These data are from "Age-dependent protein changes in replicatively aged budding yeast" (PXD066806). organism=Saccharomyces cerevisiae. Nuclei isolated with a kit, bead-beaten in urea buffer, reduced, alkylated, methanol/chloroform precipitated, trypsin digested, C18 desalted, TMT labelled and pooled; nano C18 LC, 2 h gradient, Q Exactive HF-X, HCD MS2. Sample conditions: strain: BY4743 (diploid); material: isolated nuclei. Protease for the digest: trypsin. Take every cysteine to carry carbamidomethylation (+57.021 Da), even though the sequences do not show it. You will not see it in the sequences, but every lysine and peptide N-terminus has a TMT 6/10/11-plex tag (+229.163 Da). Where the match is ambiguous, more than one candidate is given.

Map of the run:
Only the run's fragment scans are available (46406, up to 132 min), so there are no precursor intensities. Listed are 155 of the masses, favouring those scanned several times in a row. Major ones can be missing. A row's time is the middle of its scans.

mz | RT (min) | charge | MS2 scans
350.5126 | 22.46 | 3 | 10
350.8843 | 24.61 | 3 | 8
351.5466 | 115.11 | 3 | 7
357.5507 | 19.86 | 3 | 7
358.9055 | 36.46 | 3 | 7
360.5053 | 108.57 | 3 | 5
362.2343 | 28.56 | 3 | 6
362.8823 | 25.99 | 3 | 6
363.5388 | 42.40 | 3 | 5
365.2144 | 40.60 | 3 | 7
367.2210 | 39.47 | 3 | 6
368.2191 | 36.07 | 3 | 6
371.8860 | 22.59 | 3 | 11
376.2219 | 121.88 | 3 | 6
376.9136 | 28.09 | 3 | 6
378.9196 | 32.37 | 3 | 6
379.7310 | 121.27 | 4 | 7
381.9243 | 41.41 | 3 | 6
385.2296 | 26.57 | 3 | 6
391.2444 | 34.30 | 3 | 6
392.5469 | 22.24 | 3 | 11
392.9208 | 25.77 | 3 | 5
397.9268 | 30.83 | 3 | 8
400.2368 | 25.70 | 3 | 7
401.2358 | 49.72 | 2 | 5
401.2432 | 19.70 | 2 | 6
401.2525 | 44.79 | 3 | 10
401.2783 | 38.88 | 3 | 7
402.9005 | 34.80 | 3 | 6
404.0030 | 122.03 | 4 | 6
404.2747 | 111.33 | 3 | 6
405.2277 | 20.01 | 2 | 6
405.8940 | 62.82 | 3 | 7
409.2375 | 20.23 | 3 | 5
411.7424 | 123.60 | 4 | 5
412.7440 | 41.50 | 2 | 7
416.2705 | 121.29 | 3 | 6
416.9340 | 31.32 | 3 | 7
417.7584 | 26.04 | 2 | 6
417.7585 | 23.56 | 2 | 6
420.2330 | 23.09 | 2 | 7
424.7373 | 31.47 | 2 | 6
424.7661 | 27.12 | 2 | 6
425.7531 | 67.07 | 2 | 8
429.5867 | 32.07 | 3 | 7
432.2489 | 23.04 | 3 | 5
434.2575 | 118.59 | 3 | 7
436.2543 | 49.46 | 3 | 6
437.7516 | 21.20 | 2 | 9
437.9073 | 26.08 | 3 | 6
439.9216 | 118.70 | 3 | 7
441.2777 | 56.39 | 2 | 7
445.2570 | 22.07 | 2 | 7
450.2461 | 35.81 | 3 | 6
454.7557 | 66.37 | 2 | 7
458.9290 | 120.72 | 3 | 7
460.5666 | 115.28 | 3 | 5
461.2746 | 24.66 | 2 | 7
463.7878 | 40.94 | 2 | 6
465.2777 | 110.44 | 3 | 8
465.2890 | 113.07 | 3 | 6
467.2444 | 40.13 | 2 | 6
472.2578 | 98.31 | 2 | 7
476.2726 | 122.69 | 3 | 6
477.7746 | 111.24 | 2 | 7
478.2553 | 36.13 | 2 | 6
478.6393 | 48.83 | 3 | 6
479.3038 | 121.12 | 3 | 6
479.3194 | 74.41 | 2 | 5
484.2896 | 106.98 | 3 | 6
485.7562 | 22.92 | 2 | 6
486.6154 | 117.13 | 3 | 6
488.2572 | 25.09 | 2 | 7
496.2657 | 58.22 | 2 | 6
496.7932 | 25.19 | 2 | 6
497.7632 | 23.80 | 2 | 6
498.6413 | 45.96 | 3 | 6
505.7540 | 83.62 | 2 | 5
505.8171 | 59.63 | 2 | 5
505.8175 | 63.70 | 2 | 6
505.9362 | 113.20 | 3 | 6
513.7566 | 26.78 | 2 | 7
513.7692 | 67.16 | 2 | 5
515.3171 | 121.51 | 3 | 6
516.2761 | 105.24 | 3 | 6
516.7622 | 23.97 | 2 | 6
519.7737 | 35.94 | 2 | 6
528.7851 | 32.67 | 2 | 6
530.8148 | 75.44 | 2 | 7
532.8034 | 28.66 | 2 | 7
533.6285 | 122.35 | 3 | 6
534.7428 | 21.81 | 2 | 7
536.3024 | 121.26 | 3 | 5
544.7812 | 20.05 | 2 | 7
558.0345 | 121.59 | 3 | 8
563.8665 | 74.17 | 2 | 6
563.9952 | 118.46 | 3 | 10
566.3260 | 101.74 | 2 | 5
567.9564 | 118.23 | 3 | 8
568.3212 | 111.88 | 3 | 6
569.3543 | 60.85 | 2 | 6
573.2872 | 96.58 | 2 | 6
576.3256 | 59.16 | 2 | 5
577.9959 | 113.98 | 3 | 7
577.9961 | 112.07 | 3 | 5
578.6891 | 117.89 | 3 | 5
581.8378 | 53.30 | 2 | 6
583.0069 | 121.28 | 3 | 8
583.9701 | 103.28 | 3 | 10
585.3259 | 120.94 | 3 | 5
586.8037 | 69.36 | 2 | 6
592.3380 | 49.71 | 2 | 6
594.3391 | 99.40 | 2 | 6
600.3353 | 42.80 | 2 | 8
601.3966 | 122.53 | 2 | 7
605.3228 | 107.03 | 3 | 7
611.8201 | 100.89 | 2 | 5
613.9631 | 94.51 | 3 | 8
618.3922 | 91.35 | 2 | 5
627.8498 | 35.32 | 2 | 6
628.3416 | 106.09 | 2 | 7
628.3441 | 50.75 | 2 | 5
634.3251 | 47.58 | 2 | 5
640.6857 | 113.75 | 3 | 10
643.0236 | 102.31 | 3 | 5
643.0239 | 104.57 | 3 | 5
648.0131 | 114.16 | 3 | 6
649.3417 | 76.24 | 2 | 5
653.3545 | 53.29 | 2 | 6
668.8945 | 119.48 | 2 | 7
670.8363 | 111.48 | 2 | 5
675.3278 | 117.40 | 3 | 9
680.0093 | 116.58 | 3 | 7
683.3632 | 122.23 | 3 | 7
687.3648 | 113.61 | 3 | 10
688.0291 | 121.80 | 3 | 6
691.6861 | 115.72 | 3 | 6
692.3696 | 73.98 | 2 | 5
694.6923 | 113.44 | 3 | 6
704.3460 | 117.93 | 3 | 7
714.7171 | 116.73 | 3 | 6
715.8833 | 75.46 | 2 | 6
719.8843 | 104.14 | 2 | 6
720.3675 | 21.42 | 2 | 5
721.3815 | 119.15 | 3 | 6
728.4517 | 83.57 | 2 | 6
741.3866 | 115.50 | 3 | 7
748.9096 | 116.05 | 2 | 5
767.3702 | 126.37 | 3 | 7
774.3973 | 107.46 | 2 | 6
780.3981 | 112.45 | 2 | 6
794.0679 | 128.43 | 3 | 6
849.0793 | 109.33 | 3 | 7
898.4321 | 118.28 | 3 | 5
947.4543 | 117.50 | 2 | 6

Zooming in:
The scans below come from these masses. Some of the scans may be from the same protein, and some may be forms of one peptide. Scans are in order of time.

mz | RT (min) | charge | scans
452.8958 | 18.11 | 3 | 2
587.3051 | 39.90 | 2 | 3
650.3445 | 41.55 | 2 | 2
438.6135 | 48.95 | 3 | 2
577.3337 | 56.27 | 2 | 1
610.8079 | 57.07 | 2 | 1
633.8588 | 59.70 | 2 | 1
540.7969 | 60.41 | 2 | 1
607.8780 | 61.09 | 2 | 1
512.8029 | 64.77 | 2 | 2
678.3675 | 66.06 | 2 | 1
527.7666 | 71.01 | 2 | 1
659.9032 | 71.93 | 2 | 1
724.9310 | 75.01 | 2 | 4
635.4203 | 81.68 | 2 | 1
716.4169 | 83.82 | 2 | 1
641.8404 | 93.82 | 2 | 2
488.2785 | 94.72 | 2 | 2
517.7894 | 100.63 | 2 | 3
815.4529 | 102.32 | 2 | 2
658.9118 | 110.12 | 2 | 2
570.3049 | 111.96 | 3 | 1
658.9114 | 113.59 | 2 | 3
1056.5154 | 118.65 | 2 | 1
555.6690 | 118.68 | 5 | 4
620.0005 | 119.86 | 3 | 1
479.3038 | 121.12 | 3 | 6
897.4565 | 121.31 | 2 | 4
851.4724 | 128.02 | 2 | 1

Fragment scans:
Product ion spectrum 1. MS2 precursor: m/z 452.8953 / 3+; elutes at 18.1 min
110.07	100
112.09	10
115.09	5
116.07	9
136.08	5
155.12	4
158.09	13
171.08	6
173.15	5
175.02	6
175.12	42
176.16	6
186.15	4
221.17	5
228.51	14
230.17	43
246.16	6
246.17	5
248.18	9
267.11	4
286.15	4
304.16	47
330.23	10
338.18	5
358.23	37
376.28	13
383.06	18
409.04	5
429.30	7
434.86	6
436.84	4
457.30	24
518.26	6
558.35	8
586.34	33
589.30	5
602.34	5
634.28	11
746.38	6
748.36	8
Proposed peptide: QVEHTNDER, secure, 99%
Source protein: cAMP-dependent protein kinase type 3 (TPK3, P05986) (or a close relative)
Interpreted peaks:
110.07	100 imm H
112.09	10 imm R-NH3
115.09	5 unassigned
116.07	9 unassigned
136.08	5 unassigned
155.12	4 unassigned
158.09	13 y1-NH3
171.08	6 unassigned
173.15	5 unassigned
175.02	6 unassigned
175.12	42 y1
176.16	6 unassigned
186.15	4 unassigned
221.17	5 unassigned
228.51	14 unassigned
230.17	43 cleaved tag
246.16	6 unassigned
246.17	5 unassigned
248.18	9 unassigned
267.11	4 internal EH
286.15	4 y2-H2O
304.16	47 y2
330.23	10 a1
338.18	5 unassigned
358.23	37 b1
376.28	13 unassigned
383.06	18 unassigned
409.04	5 unassigned
429.30	7 a2
434.86	6 unassigned
436.84	4 unassigned
457.30	24 b2
518.26	6 b7-H2O++
558.35	8 a3
586.34	33 b3
589.30	5 unassigned
602.34	5 unassigned
634.28	11 y5
746.38	6 unassigned
748.36	8 unassigned

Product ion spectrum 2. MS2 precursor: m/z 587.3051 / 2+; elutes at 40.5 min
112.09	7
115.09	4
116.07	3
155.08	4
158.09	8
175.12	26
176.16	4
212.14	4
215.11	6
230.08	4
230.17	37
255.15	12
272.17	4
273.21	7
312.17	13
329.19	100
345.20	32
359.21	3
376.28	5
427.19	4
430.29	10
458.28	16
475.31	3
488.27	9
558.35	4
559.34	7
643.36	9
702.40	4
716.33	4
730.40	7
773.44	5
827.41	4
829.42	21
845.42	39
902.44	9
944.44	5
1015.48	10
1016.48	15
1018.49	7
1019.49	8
Proposed peptide: DLQGSDGPR, secure, 99%
Source protein: E3 ubiquitin-protein ligase RSP5 (RSP5, P39940)
Interpreted peaks:
112.09	7 imm R-NH3
115.09	4 unassigned
116.07	3 unassigned
155.08	4 internal GP
158.09	8 y1-NH3
175.12	26 y1
176.16	4 unassigned
212.14	4 unassigned
215.11	6 unassigned
230.08	4 unassigned
230.17	37 cleaved tag
255.15	12 y2-NH3
272.17	4 y2
273.21	7 unassigned
312.17	13 y3-NH3
329.19	100 y3
345.20	32 b1
359.21	3 unassigned
376.28	5 unassigned
427.19	4 y4-NH3
430.29	10 a2
458.28	16 b2
475.31	3 unassigned
488.27	9 unassigned
558.35	4 a3
559.34	7 unassigned
643.36	9 b4
702.40	4 a5
716.33	4 y7
730.40	7 b5
773.44	5 unassigned
827.41	4 b6-H2O
829.42	21 y8
845.42	39 b6
902.44	9 b7
944.44	5 unassigned
1015.48	10 unassigned
1016.48	15 unassigned
1018.49	7 unassigned
1019.49	8 unassigned

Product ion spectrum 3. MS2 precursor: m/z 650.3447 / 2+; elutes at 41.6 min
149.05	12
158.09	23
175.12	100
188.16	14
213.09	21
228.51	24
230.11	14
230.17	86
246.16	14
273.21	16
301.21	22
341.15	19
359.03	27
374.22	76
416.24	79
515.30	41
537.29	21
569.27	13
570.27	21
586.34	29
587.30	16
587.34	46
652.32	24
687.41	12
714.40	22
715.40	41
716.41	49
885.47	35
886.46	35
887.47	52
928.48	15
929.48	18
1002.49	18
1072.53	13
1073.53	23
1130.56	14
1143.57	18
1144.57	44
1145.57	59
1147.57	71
Proposed peptide: no reliable match

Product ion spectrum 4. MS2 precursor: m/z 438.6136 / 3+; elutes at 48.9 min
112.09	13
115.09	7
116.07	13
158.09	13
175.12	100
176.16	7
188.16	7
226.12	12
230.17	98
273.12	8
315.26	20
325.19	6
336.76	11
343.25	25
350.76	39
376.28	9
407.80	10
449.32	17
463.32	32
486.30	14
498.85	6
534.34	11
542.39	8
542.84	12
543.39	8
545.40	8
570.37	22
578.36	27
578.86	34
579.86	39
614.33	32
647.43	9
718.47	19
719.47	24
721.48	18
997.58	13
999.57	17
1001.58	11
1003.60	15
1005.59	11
Proposed peptide: IKPQVDR, probable, 95%
Source protein: Adenosylhomocysteinase (SAH1, P39954)
Interpreted peaks:
112.09	13 imm R-NH3
115.09	7 unassigned
116.07	13 unassigned
158.09	13 y1-NH3
175.12	100 y1
176.16	7 unassigned
188.16	7 unassigned
226.12	12 unassigned
230.17	98 cleaved tag
273.12	8 y2-NH3
315.26	20 a1
325.19	6 internal PQV
336.76	11 unassigned
343.25	25 b1
350.76	39 b2++
376.28	9 unassigned
407.80	10 unassigned
449.32	17 unassigned
463.32	32 b4++
486.30	14 y6++
498.85	6 unassigned
534.34	11 unassigned
542.39	8 unassigned
542.84	12 unassigned
543.39	8 unassigned
545.40	8 unassigned
570.37	22 b6++
578.36	27 unassigned
578.86	34 unassigned
579.86	39 unassigned
614.33	32 y5
647.43	9 unassigned
718.47	19 unassigned
719.47	24 unassigned
721.48	18 unassigned
997.58	13 unassigned
999.57	17 unassigned
1001.58	11 unassigned
1003.60	15 unassigned
1005.59	11 unassigned

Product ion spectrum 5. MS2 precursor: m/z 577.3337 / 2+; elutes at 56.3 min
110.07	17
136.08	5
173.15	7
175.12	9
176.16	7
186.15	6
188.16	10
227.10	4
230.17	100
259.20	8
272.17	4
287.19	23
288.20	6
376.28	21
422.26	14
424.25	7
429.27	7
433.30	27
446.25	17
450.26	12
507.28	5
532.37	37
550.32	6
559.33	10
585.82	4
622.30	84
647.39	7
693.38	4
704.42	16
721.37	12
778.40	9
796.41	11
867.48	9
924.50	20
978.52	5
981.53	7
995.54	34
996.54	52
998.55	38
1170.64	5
Proposed peptide: GYGDVGK, secure, 99%
Source protein: Adenosylhomocysteinase (SAH1, P39954) (or a close relative)
Interpreted peaks:
110.07	17 unassigned
136.08	5 imm Y
173.15	7 unassigned
175.12	9 unassigned
176.16	7 unassigned
186.15	6 unassigned
188.16	10 unassigned
227.10	4 unassigned
230.17	100 cleaved tag
259.20	8 a1
272.17	4 unassigned
287.19	23 b1
288.20	6 unassigned
376.28	21 y1
422.26	14 a2
424.25	7 unassigned
429.27	7 unassigned
433.30	27 y2
446.25	17 unassigned
450.26	12 b2
507.28	5 b3
532.37	37 y3
550.32	6 unassigned
559.33	10 unassigned
585.82	4 unassigned
622.30	84 b4
647.39	7 y4
693.38	4 a5
704.42	16 y5
721.37	12 b5
778.40	9 b6
796.41	11 unassigned
867.48	9 y6
924.50	20 unassigned
978.52	5 unassigned
981.53	7 unassigned
995.54	34 unassigned
996.54	52 unassigned
998.55	38 unassigned
1170.64	5 unassigned

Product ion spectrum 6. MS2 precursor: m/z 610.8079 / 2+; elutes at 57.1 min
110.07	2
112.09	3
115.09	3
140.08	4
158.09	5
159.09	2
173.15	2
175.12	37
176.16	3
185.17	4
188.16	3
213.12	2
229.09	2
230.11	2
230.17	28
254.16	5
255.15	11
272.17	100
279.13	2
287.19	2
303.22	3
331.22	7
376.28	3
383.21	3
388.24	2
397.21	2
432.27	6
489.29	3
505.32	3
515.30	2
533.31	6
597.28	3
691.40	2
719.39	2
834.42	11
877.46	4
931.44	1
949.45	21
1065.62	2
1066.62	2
Proposed peptide: TTTWDDPR, probable, 95%
Source protein: E3 ubiquitin-protein ligase RSP5 (RSP5, P39940)
Interpreted peaks:
110.07	2 unassigned
112.09	3 imm R-NH3
115.09	3 unassigned
140.08	4 unassigned
158.09	5 y1-NH3
159.09	2 imm W
173.15	2 unassigned
175.12	37 y1
176.16	3 unassigned
185.17	4 unassigned
188.16	3 unassigned
213.12	2 unassigned
229.09	2 unassigned
230.11	2 unassigned
230.17	28 cleaved tag
254.16	5 y2-H2O
255.15	11 y2-NH3
272.17	100 y2
279.13	2 unassigned
287.19	2 unassigned
303.22	3 a1
331.22	7 b1
376.28	3 unassigned
383.21	3 unassigned
388.24	2 unassigned
397.21	2 unassigned
432.27	6 b2
489.29	3 unassigned
505.32	3 a3
515.30	2 b3-H2O
533.31	6 b3
597.28	3 unassigned
691.40	2 a4
719.39	2 b4
834.42	11 b5
877.46	4 unassigned
931.44	1 b6-H2O
949.45	21 b6
1065.62	2 unassigned
1066.62	2 unassigned

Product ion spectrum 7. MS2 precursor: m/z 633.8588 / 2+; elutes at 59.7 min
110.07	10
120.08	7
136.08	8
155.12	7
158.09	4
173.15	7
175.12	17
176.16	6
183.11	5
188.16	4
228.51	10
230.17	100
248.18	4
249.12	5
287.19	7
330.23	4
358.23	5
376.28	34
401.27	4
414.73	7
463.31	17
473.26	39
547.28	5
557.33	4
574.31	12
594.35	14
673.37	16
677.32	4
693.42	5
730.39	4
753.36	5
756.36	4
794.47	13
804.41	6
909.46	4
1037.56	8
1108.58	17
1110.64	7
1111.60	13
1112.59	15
Proposed peptide: GADTVMSK, secure, 99%
Source protein: Phospholipid-transporting ATPase NEO1 (NEO1, P40527)
Interpreted peaks:
110.07	10 unassigned
120.08	7 unassigned
136.08	8 unassigned
155.12	7 unassigned
158.09	4 unassigned
173.15	7 unassigned
175.12	17 unassigned
176.16	6 unassigned
183.11	5 unassigned
188.16	4 unassigned
228.51	10 unassigned
230.17	100 cleaved tag
248.18	4 unassigned
249.12	5 unassigned
287.19	7 b1
330.23	4 a2
358.23	5 b2
376.28	34 y1
401.27	4 unassigned
414.73	7 unassigned
463.31	17 y2
473.26	39 b3
547.28	5 unassigned
557.33	4 unassigned
574.31	12 b4
594.35	14 y3
673.37	16 b5
677.32	4 unassigned
693.42	5 y4
730.39	4 unassigned
753.36	5 unassigned
756.36	4 unassigned
794.47	13 y5
804.41	6 b6
909.46	4 unassigned
1037.56	8 unassigned
1108.58	17 unassigned
1110.64	7 unassigned
1111.60	13 unassigned
1112.59	15 unassigned

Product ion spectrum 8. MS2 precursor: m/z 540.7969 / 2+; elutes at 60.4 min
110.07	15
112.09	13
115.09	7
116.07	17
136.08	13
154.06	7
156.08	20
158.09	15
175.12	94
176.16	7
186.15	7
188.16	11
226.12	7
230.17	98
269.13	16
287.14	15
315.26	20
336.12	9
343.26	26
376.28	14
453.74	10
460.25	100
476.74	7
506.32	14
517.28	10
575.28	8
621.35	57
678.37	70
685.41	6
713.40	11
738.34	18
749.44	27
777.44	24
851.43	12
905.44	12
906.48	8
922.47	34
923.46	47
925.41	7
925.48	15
Proposed peptide: LYDGVER, secure, 99%
Source protein: Cytochrome b-c1 complex subunit 2, mitochondrial (QCR2, P07257)
Interpreted peaks:
110.07	15 unassigned
112.09	13 imm R-NH3
115.09	7 unassigned
116.07	17 unassigned
136.08	13 imm Y
154.06	7 unassigned
156.08	20 unassigned
158.09	15 y1-NH3
175.12	94 y1
176.16	7 unassigned
186.15	7 unassigned
188.16	11 unassigned
226.12	7 unassigned
230.17	98 cleaved tag
269.13	16 unassigned
287.14	15 y2-NH3
315.26	20 a1
336.12	9 internal YDG
343.26	26 b1
376.28	14 unassigned
453.74	10 unassigned
460.25	100 y4
476.74	7 unassigned
506.32	14 b2
517.28	10 unassigned
575.28	8 y5
621.35	57 b3
678.37	70 b4
685.41	6 unassigned
713.40	11 unassigned
738.34	18 y6
749.44	27 a5
777.44	24 b5
851.43	12 unassigned
905.44	12 unassigned
906.48	8 b6
922.47	34 unassigned
923.46	47 unassigned
925.41	7 unassigned
925.48	15 unassigned

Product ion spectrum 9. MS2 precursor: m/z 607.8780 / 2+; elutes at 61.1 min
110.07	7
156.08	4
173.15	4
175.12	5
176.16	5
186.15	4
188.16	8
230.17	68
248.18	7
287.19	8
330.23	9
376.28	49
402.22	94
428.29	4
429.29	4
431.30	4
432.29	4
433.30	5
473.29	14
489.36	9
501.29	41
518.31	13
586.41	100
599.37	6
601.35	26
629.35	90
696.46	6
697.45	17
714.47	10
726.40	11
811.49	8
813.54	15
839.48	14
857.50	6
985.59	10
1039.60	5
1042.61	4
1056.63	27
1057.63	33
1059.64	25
Proposed peptide: GDVQPLK, secure, 99%
Source protein: Adenosylhomocysteinase (SAH1, P39954)
Interpreted peaks:
110.07	7 unassigned
156.08	4 unassigned
173.15	4 unassigned
175.12	5 unassigned
176.16	5 unassigned
186.15	4 unassigned
188.16	8 unassigned
230.17	68 cleaved tag
248.18	7 unassigned
287.19	8 b1
330.23	9 unassigned
376.28	49 y1
402.22	94 b2
428.29	4 unassigned
429.29	4 unassigned
431.30	4 unassigned
432.29	4 unassigned
433.30	5 unassigned
473.29	14 a3
489.36	9 y2
501.29	41 b3
518.31	13 unassigned
586.41	100 y3
599.37	6 prec-NH3++
601.35	26 a4
629.35	90 b4
696.46	6 y4-H2O
697.45	17 y4-NH3
714.47	10 y4
726.40	11 b5
811.49	8 a6
813.54	15 y5
839.48	14 b6
857.50	6 unassigned
985.59	10 unassigned
1039.60	5 unassigned
1042.61	4 unassigned
1056.63	27 unassigned
1057.63	33 unassigned
1059.64	25 unassigned

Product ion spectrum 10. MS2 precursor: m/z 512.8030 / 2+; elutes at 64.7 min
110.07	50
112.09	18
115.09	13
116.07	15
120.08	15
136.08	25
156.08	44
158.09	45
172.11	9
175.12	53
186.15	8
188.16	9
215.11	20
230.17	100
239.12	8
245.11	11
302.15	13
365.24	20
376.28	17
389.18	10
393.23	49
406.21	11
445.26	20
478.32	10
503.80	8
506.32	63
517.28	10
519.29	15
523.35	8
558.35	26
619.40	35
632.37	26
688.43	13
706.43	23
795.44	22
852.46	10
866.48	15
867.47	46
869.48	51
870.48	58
Proposed peptide: YLLSSGR, probable, 95%
Source protein: Adenosylhomocysteinase (SAH1, P39954)
Interpreted peaks:
110.07	50 unassigned
112.09	18 imm R-NH3
115.09	13 unassigned
116.07	15 unassigned
120.08	15 unassigned
136.08	25 imm Y
156.08	44 unassigned
158.09	45 y1-NH3
172.11	9 unassigned
175.12	53 y1
186.15	8 unassigned
188.16	9 unassigned
215.11	20 y2-NH3
230.17	100 cleaved tag
239.12	8 unassigned
245.11	11 unassigned
302.15	13 y3-NH3
365.24	20 a1
376.28	17 unassigned
389.18	10 y4-NH3
393.23	49 b1
406.21	11 y4
445.26	20 unassigned
478.32	10 a2
503.80	8 prec-H2O++
506.32	63 b2
517.28	10 unassigned
519.29	15 y5
523.35	8 unassigned
558.35	26 unassigned
619.40	35 b3
632.37	26 y6
688.43	13 b4-H2O
706.43	23 b4
795.44	22 unassigned
852.46	10 unassigned
866.48	15 unassigned
867.47	46 unassigned
869.48	51 unassigned
870.48	58 unassigned

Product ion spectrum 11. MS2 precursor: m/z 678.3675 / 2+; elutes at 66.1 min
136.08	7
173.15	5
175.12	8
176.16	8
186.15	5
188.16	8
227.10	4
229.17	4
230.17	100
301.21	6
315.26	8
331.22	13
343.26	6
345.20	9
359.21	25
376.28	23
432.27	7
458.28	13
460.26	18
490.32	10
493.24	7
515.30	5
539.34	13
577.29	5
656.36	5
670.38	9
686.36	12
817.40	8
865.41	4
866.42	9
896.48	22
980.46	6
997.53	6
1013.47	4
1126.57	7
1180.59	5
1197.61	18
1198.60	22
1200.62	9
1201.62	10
Proposed peptide: ETPEMYK, probable, 95%
Source protein: m7GpppX diphosphatase (DCS1, Q06151)
Interpreted peaks:
136.08	7 imm Y
173.15	5 unassigned
175.12	8 unassigned
176.16	8 unassigned
186.15	5 unassigned
188.16	8 unassigned
227.10	4 unassigned
229.17	4 unassigned
230.17	100 cleaved tag
301.21	6 unassigned
315.26	8 unassigned
331.22	13 a1
343.26	6 unassigned
345.20	9 unassigned
359.21	25 b1
376.28	23 y1
432.27	7 a2
458.28	13 unassigned
460.26	18 b2
490.32	10 unassigned
493.24	7 unassigned
515.30	5 unassigned
539.34	13 y2
577.29	5 unassigned
656.36	5 unassigned
670.38	9 y3
686.36	12 b4
817.40	8 b5
865.41	4 unassigned
866.42	9 unassigned
896.48	22 y5
980.46	6 b6
997.53	6 y6
1013.47	4 unassigned
1126.57	7 unassigned
1180.59	5 unassigned
1197.61	18 unassigned
1198.60	22 unassigned
1200.62	9 unassigned
1201.62	10 unassigned

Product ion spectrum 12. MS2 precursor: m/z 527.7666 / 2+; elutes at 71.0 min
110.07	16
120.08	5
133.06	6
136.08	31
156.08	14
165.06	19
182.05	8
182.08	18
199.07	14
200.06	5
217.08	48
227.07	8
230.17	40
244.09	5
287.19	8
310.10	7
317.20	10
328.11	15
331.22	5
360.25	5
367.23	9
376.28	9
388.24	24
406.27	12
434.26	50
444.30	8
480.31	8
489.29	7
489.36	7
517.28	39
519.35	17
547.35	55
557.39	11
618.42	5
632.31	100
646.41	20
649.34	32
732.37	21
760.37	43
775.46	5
Proposed peptide: SAEDQLY, secure, 98%
Source protein: Cytochrome b-c1 complex subunit 2, mitochondrial (QCR2, P07257)
Interpreted peaks:
110.07	16 unassigned
120.08	5 unassigned
133.06	6 unassigned
136.08	31 imm Y
156.08	14 unassigned
165.06	19 unassigned
182.05	8 unassigned
182.08	18 y1
199.07	14 unassigned
200.06	5 unassigned
217.08	48 unassigned
227.07	8 unassigned
230.17	40 cleaved tag
244.09	5 unassigned
287.19	8 unassigned
310.10	7 unassigned
317.20	10 b1
328.11	15 unassigned
331.22	5 unassigned
360.25	5 a2
367.23	9 unassigned
376.28	9 unassigned
388.24	24 b2
406.27	12 unassigned
434.26	50 unassigned
444.30	8 unassigned
480.31	8 unassigned
489.29	7 a3
489.36	7 unassigned
517.28	39 b3
519.35	17 unassigned
547.35	55 unassigned
557.39	11 unassigned
618.42	5 unassigned
632.31	100 b4
646.41	20 unassigned
649.34	32 unassigned
732.37	21 a5
760.37	43 b5
775.46	5 unassigned

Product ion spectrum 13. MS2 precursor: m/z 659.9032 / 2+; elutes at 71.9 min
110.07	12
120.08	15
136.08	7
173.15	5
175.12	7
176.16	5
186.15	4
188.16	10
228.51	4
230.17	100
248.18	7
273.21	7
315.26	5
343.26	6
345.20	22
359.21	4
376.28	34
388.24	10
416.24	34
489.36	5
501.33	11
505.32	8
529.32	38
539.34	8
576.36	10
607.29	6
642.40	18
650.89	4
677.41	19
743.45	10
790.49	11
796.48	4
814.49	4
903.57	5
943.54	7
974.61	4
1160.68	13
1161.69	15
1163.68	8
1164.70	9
Proposed peptide: DAIITAEK, secure, 99%
Source protein: m7GpppX diphosphatase (DCS1, Q06151)
Interpreted peaks:
110.07	12 unassigned
120.08	15 unassigned
136.08	7 unassigned
173.15	5 unassigned
175.12	7 unassigned
176.16	5 unassigned
186.15	4 unassigned
188.16	10 unassigned
228.51	4 unassigned
230.17	100 cleaved tag
248.18	7 unassigned
273.21	7 unassigned
315.26	5 unassigned
343.26	6 unassigned
345.20	22 b1
359.21	4 unassigned
376.28	34 y1
388.24	10 a2
416.24	34 b2
489.36	5 unassigned
501.33	11 a3
505.32	8 y2
529.32	38 b3
539.34	8 unassigned
576.36	10 y3
607.29	6 unassigned
642.40	18 b4
650.89	4 prec-H2O++
677.41	19 y4
743.45	10 b5
790.49	11 y5
796.48	4 b6-H2O
814.49	4 b6
903.57	5 y6
943.54	7 b7
974.61	4 y7
1160.68	13 unassigned
1161.69	15 unassigned
1163.68	8 unassigned
1164.70	9 unassigned

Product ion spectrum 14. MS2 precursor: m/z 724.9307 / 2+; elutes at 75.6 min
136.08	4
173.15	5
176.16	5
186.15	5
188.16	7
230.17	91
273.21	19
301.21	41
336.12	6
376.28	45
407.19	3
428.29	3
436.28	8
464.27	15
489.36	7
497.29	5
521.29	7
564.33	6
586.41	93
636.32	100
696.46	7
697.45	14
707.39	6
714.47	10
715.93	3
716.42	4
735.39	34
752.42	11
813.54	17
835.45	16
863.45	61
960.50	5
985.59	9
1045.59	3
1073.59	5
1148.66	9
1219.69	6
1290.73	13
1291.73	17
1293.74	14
Relative to scan 9, the neutral mass is about 234.11 Da heavier. Recurring here: that scan's y1, y2, y3, y4 and y5. Moved by the same mass: that scan's b1 to 521.29 (b3 here), b2 to 636.32 (b4 here), b3 to 735.39 (b5 here), b4 to 863.45 (b6 here), b5 to 960.50 (b7 here).
Proposed peptide: AYGDVQPLK, secure, 99%
Source protein: Adenosylhomocysteinase (SAH1, P39954)
Interpreted peaks:
136.08	4 imm Y
173.15	5 unassigned
176.16	5 unassigned
186.15	5 unassigned
188.16	7 unassigned
230.17	91 cleaved tag
273.21	19 a1
301.21	41 b1
336.12	6 internal YGD
376.28	45 y1
407.19	3 unassigned
428.29	3 unassigned
436.28	8 a2
464.27	15 b2
489.36	7 y2
497.29	5 unassigned
521.29	7 b3
564.33	6 unassigned
586.41	93 y3
636.32	100 b4
696.46	7 y4-H2O
697.45	14 y4-NH3
707.39	6 a5
714.47	10 y4
715.93	3 prec-H2O++
716.42	4 prec-NH3++
735.39	34 b5
752.42	11 unassigned
813.54	17 y5
835.45	16 a6
863.45	61 b6
960.50	5 b7
985.59	9 y7
1045.59	3 a8
1073.59	5 b8
1148.66	9 y8
1219.69	6 unassigned
1290.73	13 unassigned
1291.73	17 unassigned
1293.74	14 unassigned

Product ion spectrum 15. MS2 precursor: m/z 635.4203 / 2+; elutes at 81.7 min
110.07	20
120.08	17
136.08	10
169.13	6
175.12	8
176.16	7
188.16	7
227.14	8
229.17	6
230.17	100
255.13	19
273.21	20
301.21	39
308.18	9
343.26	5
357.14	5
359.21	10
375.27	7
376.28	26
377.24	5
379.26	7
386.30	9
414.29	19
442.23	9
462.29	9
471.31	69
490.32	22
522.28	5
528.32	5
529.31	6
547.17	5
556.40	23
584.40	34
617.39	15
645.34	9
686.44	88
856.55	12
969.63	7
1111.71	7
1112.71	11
Proposed peptide: AIGIPVNK, secure, 99%
Source protein: Cytochrome b-c1 complex subunit 2, mitochondrial (QCR2, P07257)
Interpreted peaks:
110.07	20 unassigned
120.08	17 unassigned
136.08	10 unassigned
169.13	6 unassigned
175.12	8 unassigned
176.16	7 unassigned
188.16	7 unassigned
227.14	8 unassigned
229.17	6 unassigned
230.17	100 cleaved tag
255.13	19 unassigned
273.21	20 a1
301.21	39 b1
308.18	9 unassigned
343.26	5 unassigned
357.14	5 unassigned
359.21	10 unassigned
375.27	7 unassigned
376.28	26 y1
377.24	5 unassigned
379.26	7 unassigned
386.30	9 a2
414.29	19 b2
442.23	9 unassigned
462.29	9 unassigned
471.31	69 b3
490.32	22 y2
522.28	5 unassigned
528.32	5 unassigned
529.31	6 unassigned
547.17	5 unassigned
556.40	23 a4
584.40	34 b4
617.39	15 unassigned
645.34	9 unassigned
686.44	88 y4
856.55	12 y6
969.63	7 y7
1111.71	7 unassigned
1112.71	11 unassigned

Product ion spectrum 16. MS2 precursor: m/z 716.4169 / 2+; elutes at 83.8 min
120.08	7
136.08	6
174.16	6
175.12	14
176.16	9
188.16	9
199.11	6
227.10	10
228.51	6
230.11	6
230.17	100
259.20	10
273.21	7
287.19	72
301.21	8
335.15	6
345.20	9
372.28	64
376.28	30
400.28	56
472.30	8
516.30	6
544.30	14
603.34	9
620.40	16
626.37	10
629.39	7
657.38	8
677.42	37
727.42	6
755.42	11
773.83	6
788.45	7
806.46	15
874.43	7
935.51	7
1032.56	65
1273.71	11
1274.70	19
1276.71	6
Proposed peptide: GIPEEGPFK, secure, 99%
Source protein: Adenosylhomocysteinase (SAH1, P39954)
Interpreted peaks:
120.08	7 imm F
136.08	6 unassigned
174.16	6 unassigned
175.12	14 unassigned
176.16	9 unassigned
188.16	9 unassigned
199.11	6 internal PE-CO
227.10	10 internal PE
228.51	6 unassigned
230.11	6 unassigned
230.17	100 cleaved tag
259.20	10 a1
273.21	7 unassigned
287.19	72 b1
301.21	8 unassigned
335.15	6 unassigned
345.20	9 unassigned
372.28	64 a2
376.28	30 y1
400.28	56 b2
472.30	8 unassigned
516.30	6 unassigned
544.30	14 unassigned
603.34	9 unassigned
620.40	16 y3
626.37	10 b4
629.39	7 unassigned
657.38	8 unassigned
677.42	37 y4
727.42	6 a5
755.42	11 b5
773.83	6 unassigned
788.45	7 y5-H2O
806.46	15 y5
874.43	7 unassigned
935.51	7 y6
1032.56	65 y7
1273.71	11 unassigned
1274.70	19 unassigned
1276.71	6 unassigned

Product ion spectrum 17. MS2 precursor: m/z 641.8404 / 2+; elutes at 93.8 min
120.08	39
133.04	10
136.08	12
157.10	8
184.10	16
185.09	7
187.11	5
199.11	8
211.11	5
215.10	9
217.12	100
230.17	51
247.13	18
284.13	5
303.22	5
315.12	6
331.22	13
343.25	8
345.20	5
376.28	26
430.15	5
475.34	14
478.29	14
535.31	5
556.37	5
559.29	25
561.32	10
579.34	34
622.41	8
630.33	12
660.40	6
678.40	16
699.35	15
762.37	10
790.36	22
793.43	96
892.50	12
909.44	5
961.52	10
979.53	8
Proposed peptide: TFTVDVSSPT, secure, 99%
Source protein: Large ribosomal subunit protein eL22A (RPL22A, P05749)
Interpreted peaks:
120.08	39 imm F
133.04	10 unassigned
136.08	12 unassigned
157.10	8 internal SP-CO
184.10	16 unassigned
185.09	7 internal SP
187.11	5 internal VS
199.11	8 y2-H2O
211.11	5 unassigned
215.10	9 internal VD
217.12	100 y2
230.17	51 cleaved tag
247.13	18 unassigned
284.13	5 unassigned
303.22	5 a1
315.12	6 unassigned
331.22	13 b1
343.25	8 unassigned
345.20	5 unassigned
376.28	26 unassigned
430.15	5 unassigned
475.34	14 unassigned
478.29	14 b2
535.31	5 unassigned
556.37	5 unassigned
559.29	25 unassigned
561.32	10 b3-H2O
579.34	34 b3
622.41	8 unassigned
630.33	12 unassigned
660.40	6 b4-H2O
678.40	16 b4
699.35	15 unassigned
762.37	10 unassigned
790.36	22 unassigned
793.43	96 b5
892.50	12 b6
909.44	5 unassigned
961.52	10 b7-H2O
979.53	8 b7

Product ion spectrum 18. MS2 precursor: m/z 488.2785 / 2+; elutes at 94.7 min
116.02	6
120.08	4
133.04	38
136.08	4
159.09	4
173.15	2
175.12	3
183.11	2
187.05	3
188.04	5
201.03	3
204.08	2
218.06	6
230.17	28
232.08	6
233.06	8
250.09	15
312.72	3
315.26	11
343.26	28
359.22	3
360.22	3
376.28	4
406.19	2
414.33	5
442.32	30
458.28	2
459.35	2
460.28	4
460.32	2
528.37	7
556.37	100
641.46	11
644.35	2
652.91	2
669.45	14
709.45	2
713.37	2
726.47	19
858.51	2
Proposed peptide: LVNLGCA, probable, 95%
Source protein: Adenosylhomocysteinase (SAH1, P39954)
Interpreted peaks:
116.02	6 unassigned
120.08	4 unassigned
133.04	38 imm C(cam)
136.08	4 unassigned
159.09	4 unassigned
173.15	2 unassigned
175.12	3 unassigned
183.11	2 unassigned
187.05	3 unassigned
188.04	5 unassigned
201.03	3 unassigned
204.08	2 unassigned
218.06	6 internal GC
230.17	28 cleaved tag
232.08	6 y2-H2O
233.06	8 unassigned
250.09	15 y2
312.72	3 unassigned
315.26	11 a1
343.26	28 b1
359.22	3 unassigned
360.22	3 unassigned
376.28	4 unassigned
406.19	2 unassigned
414.33	5 a2
442.32	30 b2
458.28	2 unassigned
459.35	2 unassigned
460.28	4 unassigned
460.32	2 unassigned
528.37	7 a3
556.37	100 b3
641.46	11 a4
644.35	2 unassigned
652.91	2 unassigned
669.45	14 b4
709.45	2 b5-NH3
713.37	2 unassigned
726.47	19 b5
858.51	2 unassigned

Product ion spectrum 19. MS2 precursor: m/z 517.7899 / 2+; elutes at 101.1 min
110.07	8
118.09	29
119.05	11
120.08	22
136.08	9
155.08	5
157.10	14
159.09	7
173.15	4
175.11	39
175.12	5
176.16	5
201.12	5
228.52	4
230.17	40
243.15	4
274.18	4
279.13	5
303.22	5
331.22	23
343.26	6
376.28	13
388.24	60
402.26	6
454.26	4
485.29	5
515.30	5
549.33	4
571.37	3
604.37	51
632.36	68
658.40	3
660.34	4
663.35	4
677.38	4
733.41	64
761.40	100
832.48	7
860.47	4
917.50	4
Proposed peptide: TGPFEVGV, secure, 99%
Source protein: Adenosylhomocysteinase (SAH1, P39954)
Interpreted peaks:
110.07	8 unassigned
118.09	29 y1
119.05	11 unassigned
120.08	22 imm F
136.08	9 unassigned
155.08	5 internal GP
157.10	14 y2-H2O
159.09	7 unassigned
173.15	4 unassigned
175.11	39 y2
175.12	5 unassigned
176.16	5 unassigned
201.12	5 unassigned
228.52	4 unassigned
230.17	40 cleaved tag
243.15	4 unassigned
274.18	4 y3
279.13	5 unassigned
303.22	5 a1
331.22	23 b1
343.26	6 unassigned
376.28	13 unassigned
388.24	60 b2
402.26	6 unassigned
454.26	4 unassigned
485.29	5 b3
515.30	5 unassigned
549.33	4 unassigned
571.37	3 unassigned
604.37	51 a4
632.36	68 b4
658.40	3 unassigned
660.34	4 unassigned
663.35	4 unassigned
677.38	4 unassigned
733.41	64 a5
761.40	100 b5
832.48	7 a6
860.47	4 b6
917.50	4 b7

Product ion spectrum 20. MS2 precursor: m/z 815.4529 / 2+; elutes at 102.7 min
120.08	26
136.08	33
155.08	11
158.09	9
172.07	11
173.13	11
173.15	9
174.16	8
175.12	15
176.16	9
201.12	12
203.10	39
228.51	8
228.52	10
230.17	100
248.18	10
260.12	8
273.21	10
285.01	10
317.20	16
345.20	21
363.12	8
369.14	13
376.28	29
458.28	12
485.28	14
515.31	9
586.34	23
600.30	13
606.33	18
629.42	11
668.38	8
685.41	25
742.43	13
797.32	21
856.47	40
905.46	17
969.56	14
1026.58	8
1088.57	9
Proposed peptide: VEGAVGNLGNAVTVT, secure, 99%
Source protein: Large ribosomal subunit protein eL22A (RPL22A, P05749)
Interpreted peaks:
120.08	26 unassigned
136.08	33 unassigned
155.08	11 unassigned
158.09	9 unassigned
172.07	11 unassigned
173.13	11 unassigned
173.15	9 unassigned
174.16	8 unassigned
175.12	15 unassigned
176.16	9 unassigned
201.12	12 y2-H2O
203.10	39 unassigned
228.51	8 unassigned
228.52	10 unassigned
230.17	100 cleaved tag
248.18	10 unassigned
260.12	8 unassigned
273.21	10 unassigned
285.01	10 unassigned
317.20	16 unassigned
345.20	21 unassigned
363.12	8 unassigned
369.14	13 unassigned
376.28	29 unassigned
458.28	12 b2
485.28	14 unassigned
515.31	9 b3
586.34	23 b4
600.30	13 unassigned
606.33	18 unassigned
629.42	11 unassigned
668.38	8 unassigned
685.41	25 b5
742.43	13 b6
797.32	21 unassigned
856.47	40 b7
905.46	17 unassigned
969.56	14 b8
1026.58	8 b9
1088.57	9 unassigned

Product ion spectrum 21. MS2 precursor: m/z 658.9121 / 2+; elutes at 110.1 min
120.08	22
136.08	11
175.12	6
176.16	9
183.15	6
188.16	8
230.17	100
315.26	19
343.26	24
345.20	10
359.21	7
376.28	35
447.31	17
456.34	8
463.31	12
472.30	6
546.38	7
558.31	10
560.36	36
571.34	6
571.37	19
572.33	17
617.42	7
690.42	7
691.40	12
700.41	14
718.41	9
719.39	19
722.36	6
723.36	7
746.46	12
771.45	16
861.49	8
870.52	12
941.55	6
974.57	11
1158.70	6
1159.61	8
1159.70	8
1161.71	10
Proposed peptide: ILDEAVAK, secure, 99%
Source protein: Adenosylhomocysteinase (SAH1, P39954)
Interpreted peaks:
120.08	22 unassigned
136.08	11 unassigned
175.12	6 unassigned
176.16	9 unassigned
183.15	6 unassigned
188.16	8 unassigned
230.17	100 cleaved tag
315.26	19 a1
343.26	24 b1
345.20	10 unassigned
359.21	7 unassigned
376.28	35 y1
447.31	17 y2
456.34	8 b2
463.31	12 unassigned
472.30	6 unassigned
546.38	7 y3
558.31	10 unassigned
560.36	36 unassigned
571.34	6 unassigned
571.37	19 b3
572.33	17 unassigned
617.42	7 y4
690.42	7 unassigned
691.40	12 unassigned
700.41	14 b4
718.41	9 unassigned
719.39	19 unassigned
722.36	6 unassigned
723.36	7 unassigned
746.46	12 y5
771.45	16 b5
861.49	8 y6
870.52	12 b6
941.55	6 b7
974.57	11 y7
1158.70	6 unassigned
1159.61	8 unassigned
1159.70	8 unassigned
1161.71	10 unassigned

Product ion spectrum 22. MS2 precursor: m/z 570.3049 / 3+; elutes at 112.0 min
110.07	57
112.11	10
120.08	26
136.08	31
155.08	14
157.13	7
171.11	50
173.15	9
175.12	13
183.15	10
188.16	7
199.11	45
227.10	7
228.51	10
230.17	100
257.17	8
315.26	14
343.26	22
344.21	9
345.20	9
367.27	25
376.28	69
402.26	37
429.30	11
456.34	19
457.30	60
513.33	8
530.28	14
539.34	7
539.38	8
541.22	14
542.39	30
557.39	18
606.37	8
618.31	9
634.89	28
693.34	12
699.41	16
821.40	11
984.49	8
Proposed peptide: DQGYQVEFHK, secure, 99%
Source protein: D-3-phosphoglycerate dehydrogenase 2 (SER33, P40510)
Interpreted peaks:
110.07	57 imm H
112.11	10 unassigned
120.08	26 imm F
136.08	31 imm Y
155.08	14 unassigned
157.13	7 unassigned
171.11	50 unassigned
173.15	9 unassigned
175.12	13 unassigned
183.15	10 unassigned
188.16	7 unassigned
199.11	45 unassigned
227.10	7 unassigned
228.51	10 unassigned
230.17	100 cleaved tag
257.17	8 y2++
315.26	14 unassigned
343.26	22 unassigned
344.21	9 unassigned
345.20	9 b1
367.27	25 unassigned
376.28	69 y1
402.26	37 unassigned
429.30	11 unassigned
456.34	19 unassigned
457.30	60 unassigned
513.33	8 y2
530.28	14 b3
539.34	7 unassigned
539.38	8 unassigned
541.22	14 unassigned
542.39	30 unassigned
557.39	18 unassigned
606.37	8 unassigned
618.31	9 unassigned
634.89	28 unassigned
693.34	12 b4
699.41	16 unassigned
821.40	11 b5
984.49	8 unassigned

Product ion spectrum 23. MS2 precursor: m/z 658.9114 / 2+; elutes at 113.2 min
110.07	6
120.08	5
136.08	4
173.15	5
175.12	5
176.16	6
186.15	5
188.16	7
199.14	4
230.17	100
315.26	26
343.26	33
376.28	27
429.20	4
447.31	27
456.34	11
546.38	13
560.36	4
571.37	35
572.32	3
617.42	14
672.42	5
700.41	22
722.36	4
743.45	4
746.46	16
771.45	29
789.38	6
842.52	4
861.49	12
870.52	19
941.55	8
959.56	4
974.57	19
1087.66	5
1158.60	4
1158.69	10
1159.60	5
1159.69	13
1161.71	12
Same precursor as scan 21, but 3 min later. Recurring here: scan 21's b7, y1, y2, y3, y4, y5, y6 and y7.
Proposed peptide: ILDEAVAK, secure, 99%
Source protein: Adenosylhomocysteinase (SAH1, P39954)
Interpreted peaks:
110.07	6 unassigned
120.08	5 unassigned
136.08	4 unassigned
173.15	5 unassigned
175.12	5 unassigned
176.16	6 unassigned
186.15	5 unassigned
188.16	7 unassigned
199.14	4 unassigned
230.17	100 cleaved tag
315.26	26 a1
343.26	33 b1
376.28	27 y1
429.20	4 internal LDEA
447.31	27 y2
456.34	11 b2
546.38	13 y3
560.36	4 unassigned
571.37	35 b3
572.32	3 unassigned
617.42	14 y4
672.42	5 a4
700.41	22 b4
722.36	4 unassigned
743.45	4 a5
746.46	16 y5
771.45	29 b5
789.38	6 unassigned
842.52	4 a6
861.49	12 y6
870.52	19 b6
941.55	8 b7
959.56	4 unassigned
974.57	19 y7
1087.66	5 unassigned
1158.60	4 unassigned
1158.69	10 unassigned
1159.60	5 unassigned
1159.69	13 unassigned
1161.71	12 unassigned

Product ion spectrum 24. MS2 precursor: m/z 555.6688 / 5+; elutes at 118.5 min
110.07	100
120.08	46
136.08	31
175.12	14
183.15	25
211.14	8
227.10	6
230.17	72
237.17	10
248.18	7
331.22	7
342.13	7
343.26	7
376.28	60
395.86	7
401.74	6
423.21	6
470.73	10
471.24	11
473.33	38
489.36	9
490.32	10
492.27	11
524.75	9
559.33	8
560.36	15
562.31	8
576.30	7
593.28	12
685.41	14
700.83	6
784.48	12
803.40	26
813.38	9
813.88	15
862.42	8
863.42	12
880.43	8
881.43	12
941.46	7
Proposed peptide: unknown

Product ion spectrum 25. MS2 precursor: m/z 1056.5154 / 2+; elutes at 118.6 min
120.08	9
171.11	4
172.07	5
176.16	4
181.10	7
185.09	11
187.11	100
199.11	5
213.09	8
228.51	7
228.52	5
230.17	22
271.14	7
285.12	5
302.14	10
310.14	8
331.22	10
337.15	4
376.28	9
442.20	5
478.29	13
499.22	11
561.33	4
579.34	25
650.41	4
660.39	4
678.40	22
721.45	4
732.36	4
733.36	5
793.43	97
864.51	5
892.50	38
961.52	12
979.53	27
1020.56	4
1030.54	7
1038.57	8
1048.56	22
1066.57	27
Compared with scan 17, the neutral mass is about 829.35 Da heavier. The peaks in common include that scan's b1, b2, b3, b4, b5, b6 and b7.
Proposed peptide: TFTVDVSSPTENGVFDPA, secure, 99%
Source protein: Large ribosomal subunit protein eL22A (RPL22A, P05749)
Interpreted peaks:
120.08	9 imm F
171.11	4 internal PT-CO
172.07	5 internal NG
176.16	4 unassigned
181.10	7 internal PT-H2O
185.09	11 internal SP
187.11	100 y2
199.11	5 internal PT
213.09	8 internal DP
228.51	7 unassigned
228.52	5 unassigned
230.17	22 cleaved tag
271.14	7 internal NGV
285.12	5 unassigned
302.14	10 y3
310.14	8 unassigned
331.22	10 b1
337.15	4 unassigned
376.28	9 unassigned
442.20	5 internal PTEN
478.29	13 b2
499.22	11 internal PTENG
561.33	4 b3-H2O
579.34	25 b3
650.41	4 a4
660.39	4 b4-H2O
678.40	22 b4
721.45	4 unassigned
732.36	4 unassigned
733.36	5 unassigned
793.43	97 b5
864.51	5 a6
892.50	38 b6
961.52	12 b7-H2O
979.53	27 b7
1020.56	4 unassigned
1030.54	7 unassigned
1038.57	8 a8
1048.56	22 b8-H2O
1066.57	27 b8

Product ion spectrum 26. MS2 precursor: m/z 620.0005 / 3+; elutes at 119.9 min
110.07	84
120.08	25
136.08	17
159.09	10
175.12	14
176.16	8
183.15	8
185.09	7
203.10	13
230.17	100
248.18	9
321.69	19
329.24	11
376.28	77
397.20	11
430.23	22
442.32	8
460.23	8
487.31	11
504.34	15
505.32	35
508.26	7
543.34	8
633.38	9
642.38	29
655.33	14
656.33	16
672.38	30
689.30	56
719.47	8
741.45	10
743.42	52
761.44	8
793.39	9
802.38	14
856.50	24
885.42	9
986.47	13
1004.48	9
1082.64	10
Proposed peptide: DDGGDLTTLVHEK, secure, 99%
Source protein: Adenosylhomocysteinase (SAH1, P39954)
Interpreted peaks:
110.07	84 imm H
120.08	25 unassigned
136.08	17 unassigned
159.09	10 unassigned
175.12	14 unassigned
176.16	8 unassigned
183.15	8 unassigned
185.09	7 internal TT-H2O
203.10	13 internal TT
230.17	100 cleaved tag
248.18	9 unassigned
321.69	19 y3++
329.24	11 unassigned
376.28	77 y1
397.20	11 unassigned
430.23	22 unassigned
442.32	8 unassigned
460.23	8 b2
487.31	11 y2-H2O
504.34	15 unassigned
505.32	35 y2
508.26	7 unassigned
543.34	8 unassigned
633.38	9 unassigned
642.38	29 y3
655.33	14 unassigned
656.33	16 unassigned
672.38	30 unassigned
689.30	56 b5
719.47	8 unassigned
741.45	10 y4
743.42	52 unassigned
761.44	8 unassigned
793.39	9 unassigned
802.38	14 b6
856.50	24 unassigned
885.42	9 b7-H2O
986.47	13 b8-H2O
1004.48	9 b8
1082.64	10 unassigned

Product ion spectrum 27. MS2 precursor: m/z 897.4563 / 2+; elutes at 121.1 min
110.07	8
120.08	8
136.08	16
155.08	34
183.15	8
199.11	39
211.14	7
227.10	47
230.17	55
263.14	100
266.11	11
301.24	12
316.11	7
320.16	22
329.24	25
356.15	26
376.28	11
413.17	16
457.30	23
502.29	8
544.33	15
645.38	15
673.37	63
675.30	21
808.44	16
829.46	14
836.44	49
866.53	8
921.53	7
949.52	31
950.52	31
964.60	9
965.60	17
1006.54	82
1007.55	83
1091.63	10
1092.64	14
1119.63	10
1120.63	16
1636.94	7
Proposed peptide: VQSEYLGIPEEGPF, secure, 99%
Source protein: Adenosylhomocysteinase (SAH1, P39954)
Interpreted peaks:
110.07	8 unassigned
120.08	8 imm F
136.08	16 imm Y
155.08	34 internal GP
183.15	8 internal IP-CO
199.11	39 internal PE-CO
211.14	7 internal IP
227.10	47 internal PE
230.17	55 cleaved tag
263.14	100 y2
266.11	11 unassigned
301.24	12 a1
316.11	7 internal EEG
320.16	22 y3
329.24	25 b1
356.15	26 internal PEE
376.28	11 unassigned
413.17	16 internal PEEG
457.30	23 b2
502.29	8 unassigned
544.33	15 b3
645.38	15 a4
673.37	63 b4
675.30	21 y6
808.44	16 a5
829.46	14 unassigned
836.44	49 b5
866.53	8 unassigned
921.53	7 a6
949.52	31 b6
950.52	31 b6 isotope
964.60	9 unassigned
965.60	17 unassigned
1006.54	82 b7
1007.55	83 b7 isotope
1091.63	10 a8
1092.64	14 unassigned
1119.63	10 b8
1120.63	16 unassigned
1636.94	7 unassigned

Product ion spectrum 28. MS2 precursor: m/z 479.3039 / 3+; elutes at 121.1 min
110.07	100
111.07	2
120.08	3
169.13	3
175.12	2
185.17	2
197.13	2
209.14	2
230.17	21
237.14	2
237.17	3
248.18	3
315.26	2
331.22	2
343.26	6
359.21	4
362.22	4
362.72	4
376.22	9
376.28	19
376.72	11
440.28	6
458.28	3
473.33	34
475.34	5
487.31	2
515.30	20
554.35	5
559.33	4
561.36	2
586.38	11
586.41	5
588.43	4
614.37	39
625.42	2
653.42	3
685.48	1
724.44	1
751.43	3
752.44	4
Proposed peptide: EVGVHVLPK, secure, 99%
Source protein: Adenosylhomocysteinase (SAH1, P39954)
Interpreted peaks:
110.07	100 imm H
111.07	2 unassigned
120.08	3 unassigned
169.13	3 unassigned
175.12	2 unassigned
185.17	2 unassigned
197.13	2 unassigned
209.14	2 internal VH-CO
230.17	21 cleaved tag
237.14	2 internal VH
237.17	3 y2++
248.18	3 unassigned
315.26	2 unassigned
331.22	2 a1
343.26	6 unassigned
359.21	4 b1
362.22	4 unassigned
362.72	4 unassigned
376.22	9 b5++
376.28	19 y1
376.72	11 unassigned
440.28	6 unassigned
458.28	3 b2
473.33	34 y2
475.34	5 unassigned
487.31	2 a3
515.30	20 b3
554.35	5 unassigned
559.33	4 unassigned
561.36	2 unassigned
586.38	11 a4
586.41	5 y3
588.43	4 unassigned
614.37	39 b4
625.42	2 unassigned
653.42	3 unassigned
685.48	1 y4
724.44	1 unassigned
751.43	3 b5
752.44	4 unassigned

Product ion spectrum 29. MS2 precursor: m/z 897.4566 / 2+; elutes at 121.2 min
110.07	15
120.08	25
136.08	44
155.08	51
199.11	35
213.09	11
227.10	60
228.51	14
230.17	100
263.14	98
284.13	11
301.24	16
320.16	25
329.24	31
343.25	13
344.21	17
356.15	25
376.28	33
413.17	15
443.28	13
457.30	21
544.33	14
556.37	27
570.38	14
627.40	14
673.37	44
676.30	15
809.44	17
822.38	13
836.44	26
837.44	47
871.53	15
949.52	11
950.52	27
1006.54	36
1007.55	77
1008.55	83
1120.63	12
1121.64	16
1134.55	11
Same precursor as scan 27 and at about the same time. Recurring here: that scan's b2, b3, b4, b5, b6, b7, y2 and y3.
Proposed peptide: VQSEYLGIPEEGPF, secure, 99%
Source protein: Adenosylhomocysteinase (SAH1, P39954)
Interpreted peaks:
110.07	15 unassigned
120.08	25 imm F
136.08	44 imm Y
155.08	51 unassigned
199.11	35 unassigned
213.09	11 unassigned
227.10	60 unassigned
228.51	14 unassigned
230.17	100 cleaved tag
263.14	98 y2
284.13	11 internal EGP
301.24	16 a1
320.16	25 y3
329.24	31 b1
343.25	13 unassigned
344.21	17 unassigned
356.15	25 internal PEE
376.28	33 unassigned
413.17	15 internal PEEG
443.28	13 unassigned
457.30	21 b2
544.33	14 b3
556.37	27 unassigned
570.38	14 unassigned
627.40	14 unassigned
673.37	44 b4
676.30	15 unassigned
809.44	17 unassigned
822.38	13 unassigned
836.44	26 b5
837.44	47 unassigned
871.53	15 unassigned
949.52	11 b6
950.52	27 unassigned
1006.54	36 b7
1007.55	77 unassigned
1008.55	83 unassigned
1120.63	12 unassigned
1121.64	16 unassigned
1134.55	11 unassigned

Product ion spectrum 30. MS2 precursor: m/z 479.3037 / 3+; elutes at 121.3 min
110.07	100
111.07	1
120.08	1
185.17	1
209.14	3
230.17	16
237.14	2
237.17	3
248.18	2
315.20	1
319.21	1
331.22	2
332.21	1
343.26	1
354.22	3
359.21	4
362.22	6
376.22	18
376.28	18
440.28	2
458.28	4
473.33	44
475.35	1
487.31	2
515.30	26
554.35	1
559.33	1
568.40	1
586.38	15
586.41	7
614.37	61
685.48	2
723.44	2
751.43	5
Same precursor as scan 28 and at about the same time. Recurring here: that scan's b4, b5, b5++, y1, y2, y2++, y3 and y4.
Proposed peptide: EVGVHVLPK, secure, 99%
Source protein: Adenosylhomocysteinase (SAH1, P39954)
Interpreted peaks:
110.07	100 imm H
111.07	1 unassigned
120.08	1 unassigned
185.17	1 unassigned
209.14	3 internal VH-CO
230.17	16 cleaved tag
237.14	2 internal VH
237.17	3 y2++
248.18	2 unassigned
315.20	1 unassigned
319.21	1 unassigned
331.22	2 a1
332.21	1 unassigned
343.26	1 unassigned
354.22	3 unassigned
359.21	4 b1
362.22	6 unassigned
376.22	18 b5++
376.28	18 y1
440.28	2 unassigned
458.28	4 b2
473.33	44 y2
475.35	1 unassigned
487.31	2 a3
515.30	26 b3
554.35	1 unassigned
559.33	1 unassigned
568.40	1 y3-H2O
586.38	15 a4
586.41	7 y3
614.37	61 b4
685.48	2 y4
723.44	2 a5
751.43	5 b5

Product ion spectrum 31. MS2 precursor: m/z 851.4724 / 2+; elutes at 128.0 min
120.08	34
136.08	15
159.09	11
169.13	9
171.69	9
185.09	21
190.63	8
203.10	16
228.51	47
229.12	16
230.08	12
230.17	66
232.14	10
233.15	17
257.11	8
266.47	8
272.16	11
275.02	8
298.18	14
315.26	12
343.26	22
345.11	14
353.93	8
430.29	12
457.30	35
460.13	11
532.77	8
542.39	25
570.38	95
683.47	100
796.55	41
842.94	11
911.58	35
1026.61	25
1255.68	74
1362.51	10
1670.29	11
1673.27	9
Proposed peptide: LNLILDDGGDLTTL, secure, 99%
Source protein: Adenosylhomocysteinase (SAH1, P39954)
Interpreted peaks:
120.08	34 unassigned
136.08	15 unassigned
159.09	11 unassigned
169.13	9 unassigned
171.69	9 unassigned
185.09	21 internal TT-H2O
190.63	8 unassigned
203.10	16 internal TT
228.51	47 unassigned
229.12	16 internal LD
230.08	12 internal DGG
230.17	66 cleaved tag
232.14	10 unassigned
233.15	17 y2
257.11	8 unassigned
266.47	8 unassigned
272.16	11 unassigned
275.02	8 unassigned
298.18	14 unassigned
315.26	12 a1
343.26	22 b1
345.11	14 internal DDGG
353.93	8 unassigned
430.29	12 unassigned
457.30	35 b2
460.13	11 unassigned
532.77	8 unassigned
542.39	25 a3
570.38	95 b3
683.47	100 b4
796.55	41 b5
842.94	11 unassigned
911.58	35 b6
1026.61	25 b7
1255.68	74 b10
1362.51	10 unassigned
1670.29	11 unassigned
1673.27	9 unassigned

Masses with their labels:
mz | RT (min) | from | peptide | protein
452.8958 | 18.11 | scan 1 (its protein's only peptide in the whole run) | QVEHTNDER | TPK3 (or a close relative) (rests on one peptide)
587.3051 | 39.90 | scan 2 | DLQGSDGPR | RSP5
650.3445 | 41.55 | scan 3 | unassigned | -
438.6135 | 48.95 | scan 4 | IKPQVDR | SAH1
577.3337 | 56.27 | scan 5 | GYGDVGK | SAH1 (or a close relative)
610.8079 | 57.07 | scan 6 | TTTWDDPR | RSP5
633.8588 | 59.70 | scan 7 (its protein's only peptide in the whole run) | GADTVMSK | NEO1 (rests on one peptide)
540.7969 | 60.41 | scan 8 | LYDGVER | QCR2
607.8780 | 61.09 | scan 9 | GDVQPLK | SAH1
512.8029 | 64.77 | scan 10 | YLLSSGR | SAH1
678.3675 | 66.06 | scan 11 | ETPEMYK | DCS1
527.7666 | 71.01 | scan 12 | SAEDQLY | QCR2
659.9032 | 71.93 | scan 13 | DAIITAEK | DCS1
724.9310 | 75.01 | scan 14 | AYGDVQPLK | SAH1
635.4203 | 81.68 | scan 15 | AIGIPVNK | QCR2
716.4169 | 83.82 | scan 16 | GIPEEGPFK | SAH1
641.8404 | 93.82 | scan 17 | TFTVDVSSPT | RPL22A
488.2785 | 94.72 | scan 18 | LVNLGCA | SAH1
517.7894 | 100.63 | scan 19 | TGPFEVGV | SAH1
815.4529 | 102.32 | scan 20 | VEGAVGNLGNAVTVT | RPL22A
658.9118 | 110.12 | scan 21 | ILDEAVAK | SAH1
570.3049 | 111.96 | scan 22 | DQGYQVEFHK | SER33
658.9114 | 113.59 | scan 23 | ILDEAVAK | SAH1
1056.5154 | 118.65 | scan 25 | TFTVDVSSPTENGVFDPA | RPL22A
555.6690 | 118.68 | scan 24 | unassigned | -
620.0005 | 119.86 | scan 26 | DDGGDLTTLVHEK | SAH1
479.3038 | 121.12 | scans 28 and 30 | EVGVHVLPK | SAH1
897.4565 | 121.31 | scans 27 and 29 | VQSEYLGIPEEGPF | SAH1
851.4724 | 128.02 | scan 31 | LNLILDDGGDLTTL | SAH1

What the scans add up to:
- Scans 2 and 6: 2 peptides of E3 ubiquitin-protein ligase RSP5 (RSP5, P39940). These scans cover residues 412-419 and 750-758 of its 809 residues.
- Scans 4, 5, 9, 10, 14, 16, 18, 19, 21, 23, 26, 27, 28, 29, 30 and 31: 13 peptides of Adenosylhomocysteinase (SAH1, P39954). These scans cover residues 39-47, 128-145, 223-229, 324-337, 347-353, 393-413 and 429-443 of its 449 residues. 1 of the peptides could also come from a close relative.
- Scans 8, 12 and 15: 3 peptides of Cytochrome b-c1 complex subunit 2, mitochondrial (QCR2, P07257). These scans cover residues 141-147, 160-166 and 240-247 of its 368 residues.
- Scans 11 and 13: 2 peptides of m7GpppX diphosphatase (DCS1, Q06151). These scans cover residues 40-47 and 137-143 of its 350 residues.
- Scans 17, 20 and 25: 3 peptides of Large ribosomal subunit protein eL22A (RPL22A, P05749). These scans cover residues 14-31 and 43-57 of its 121 residues.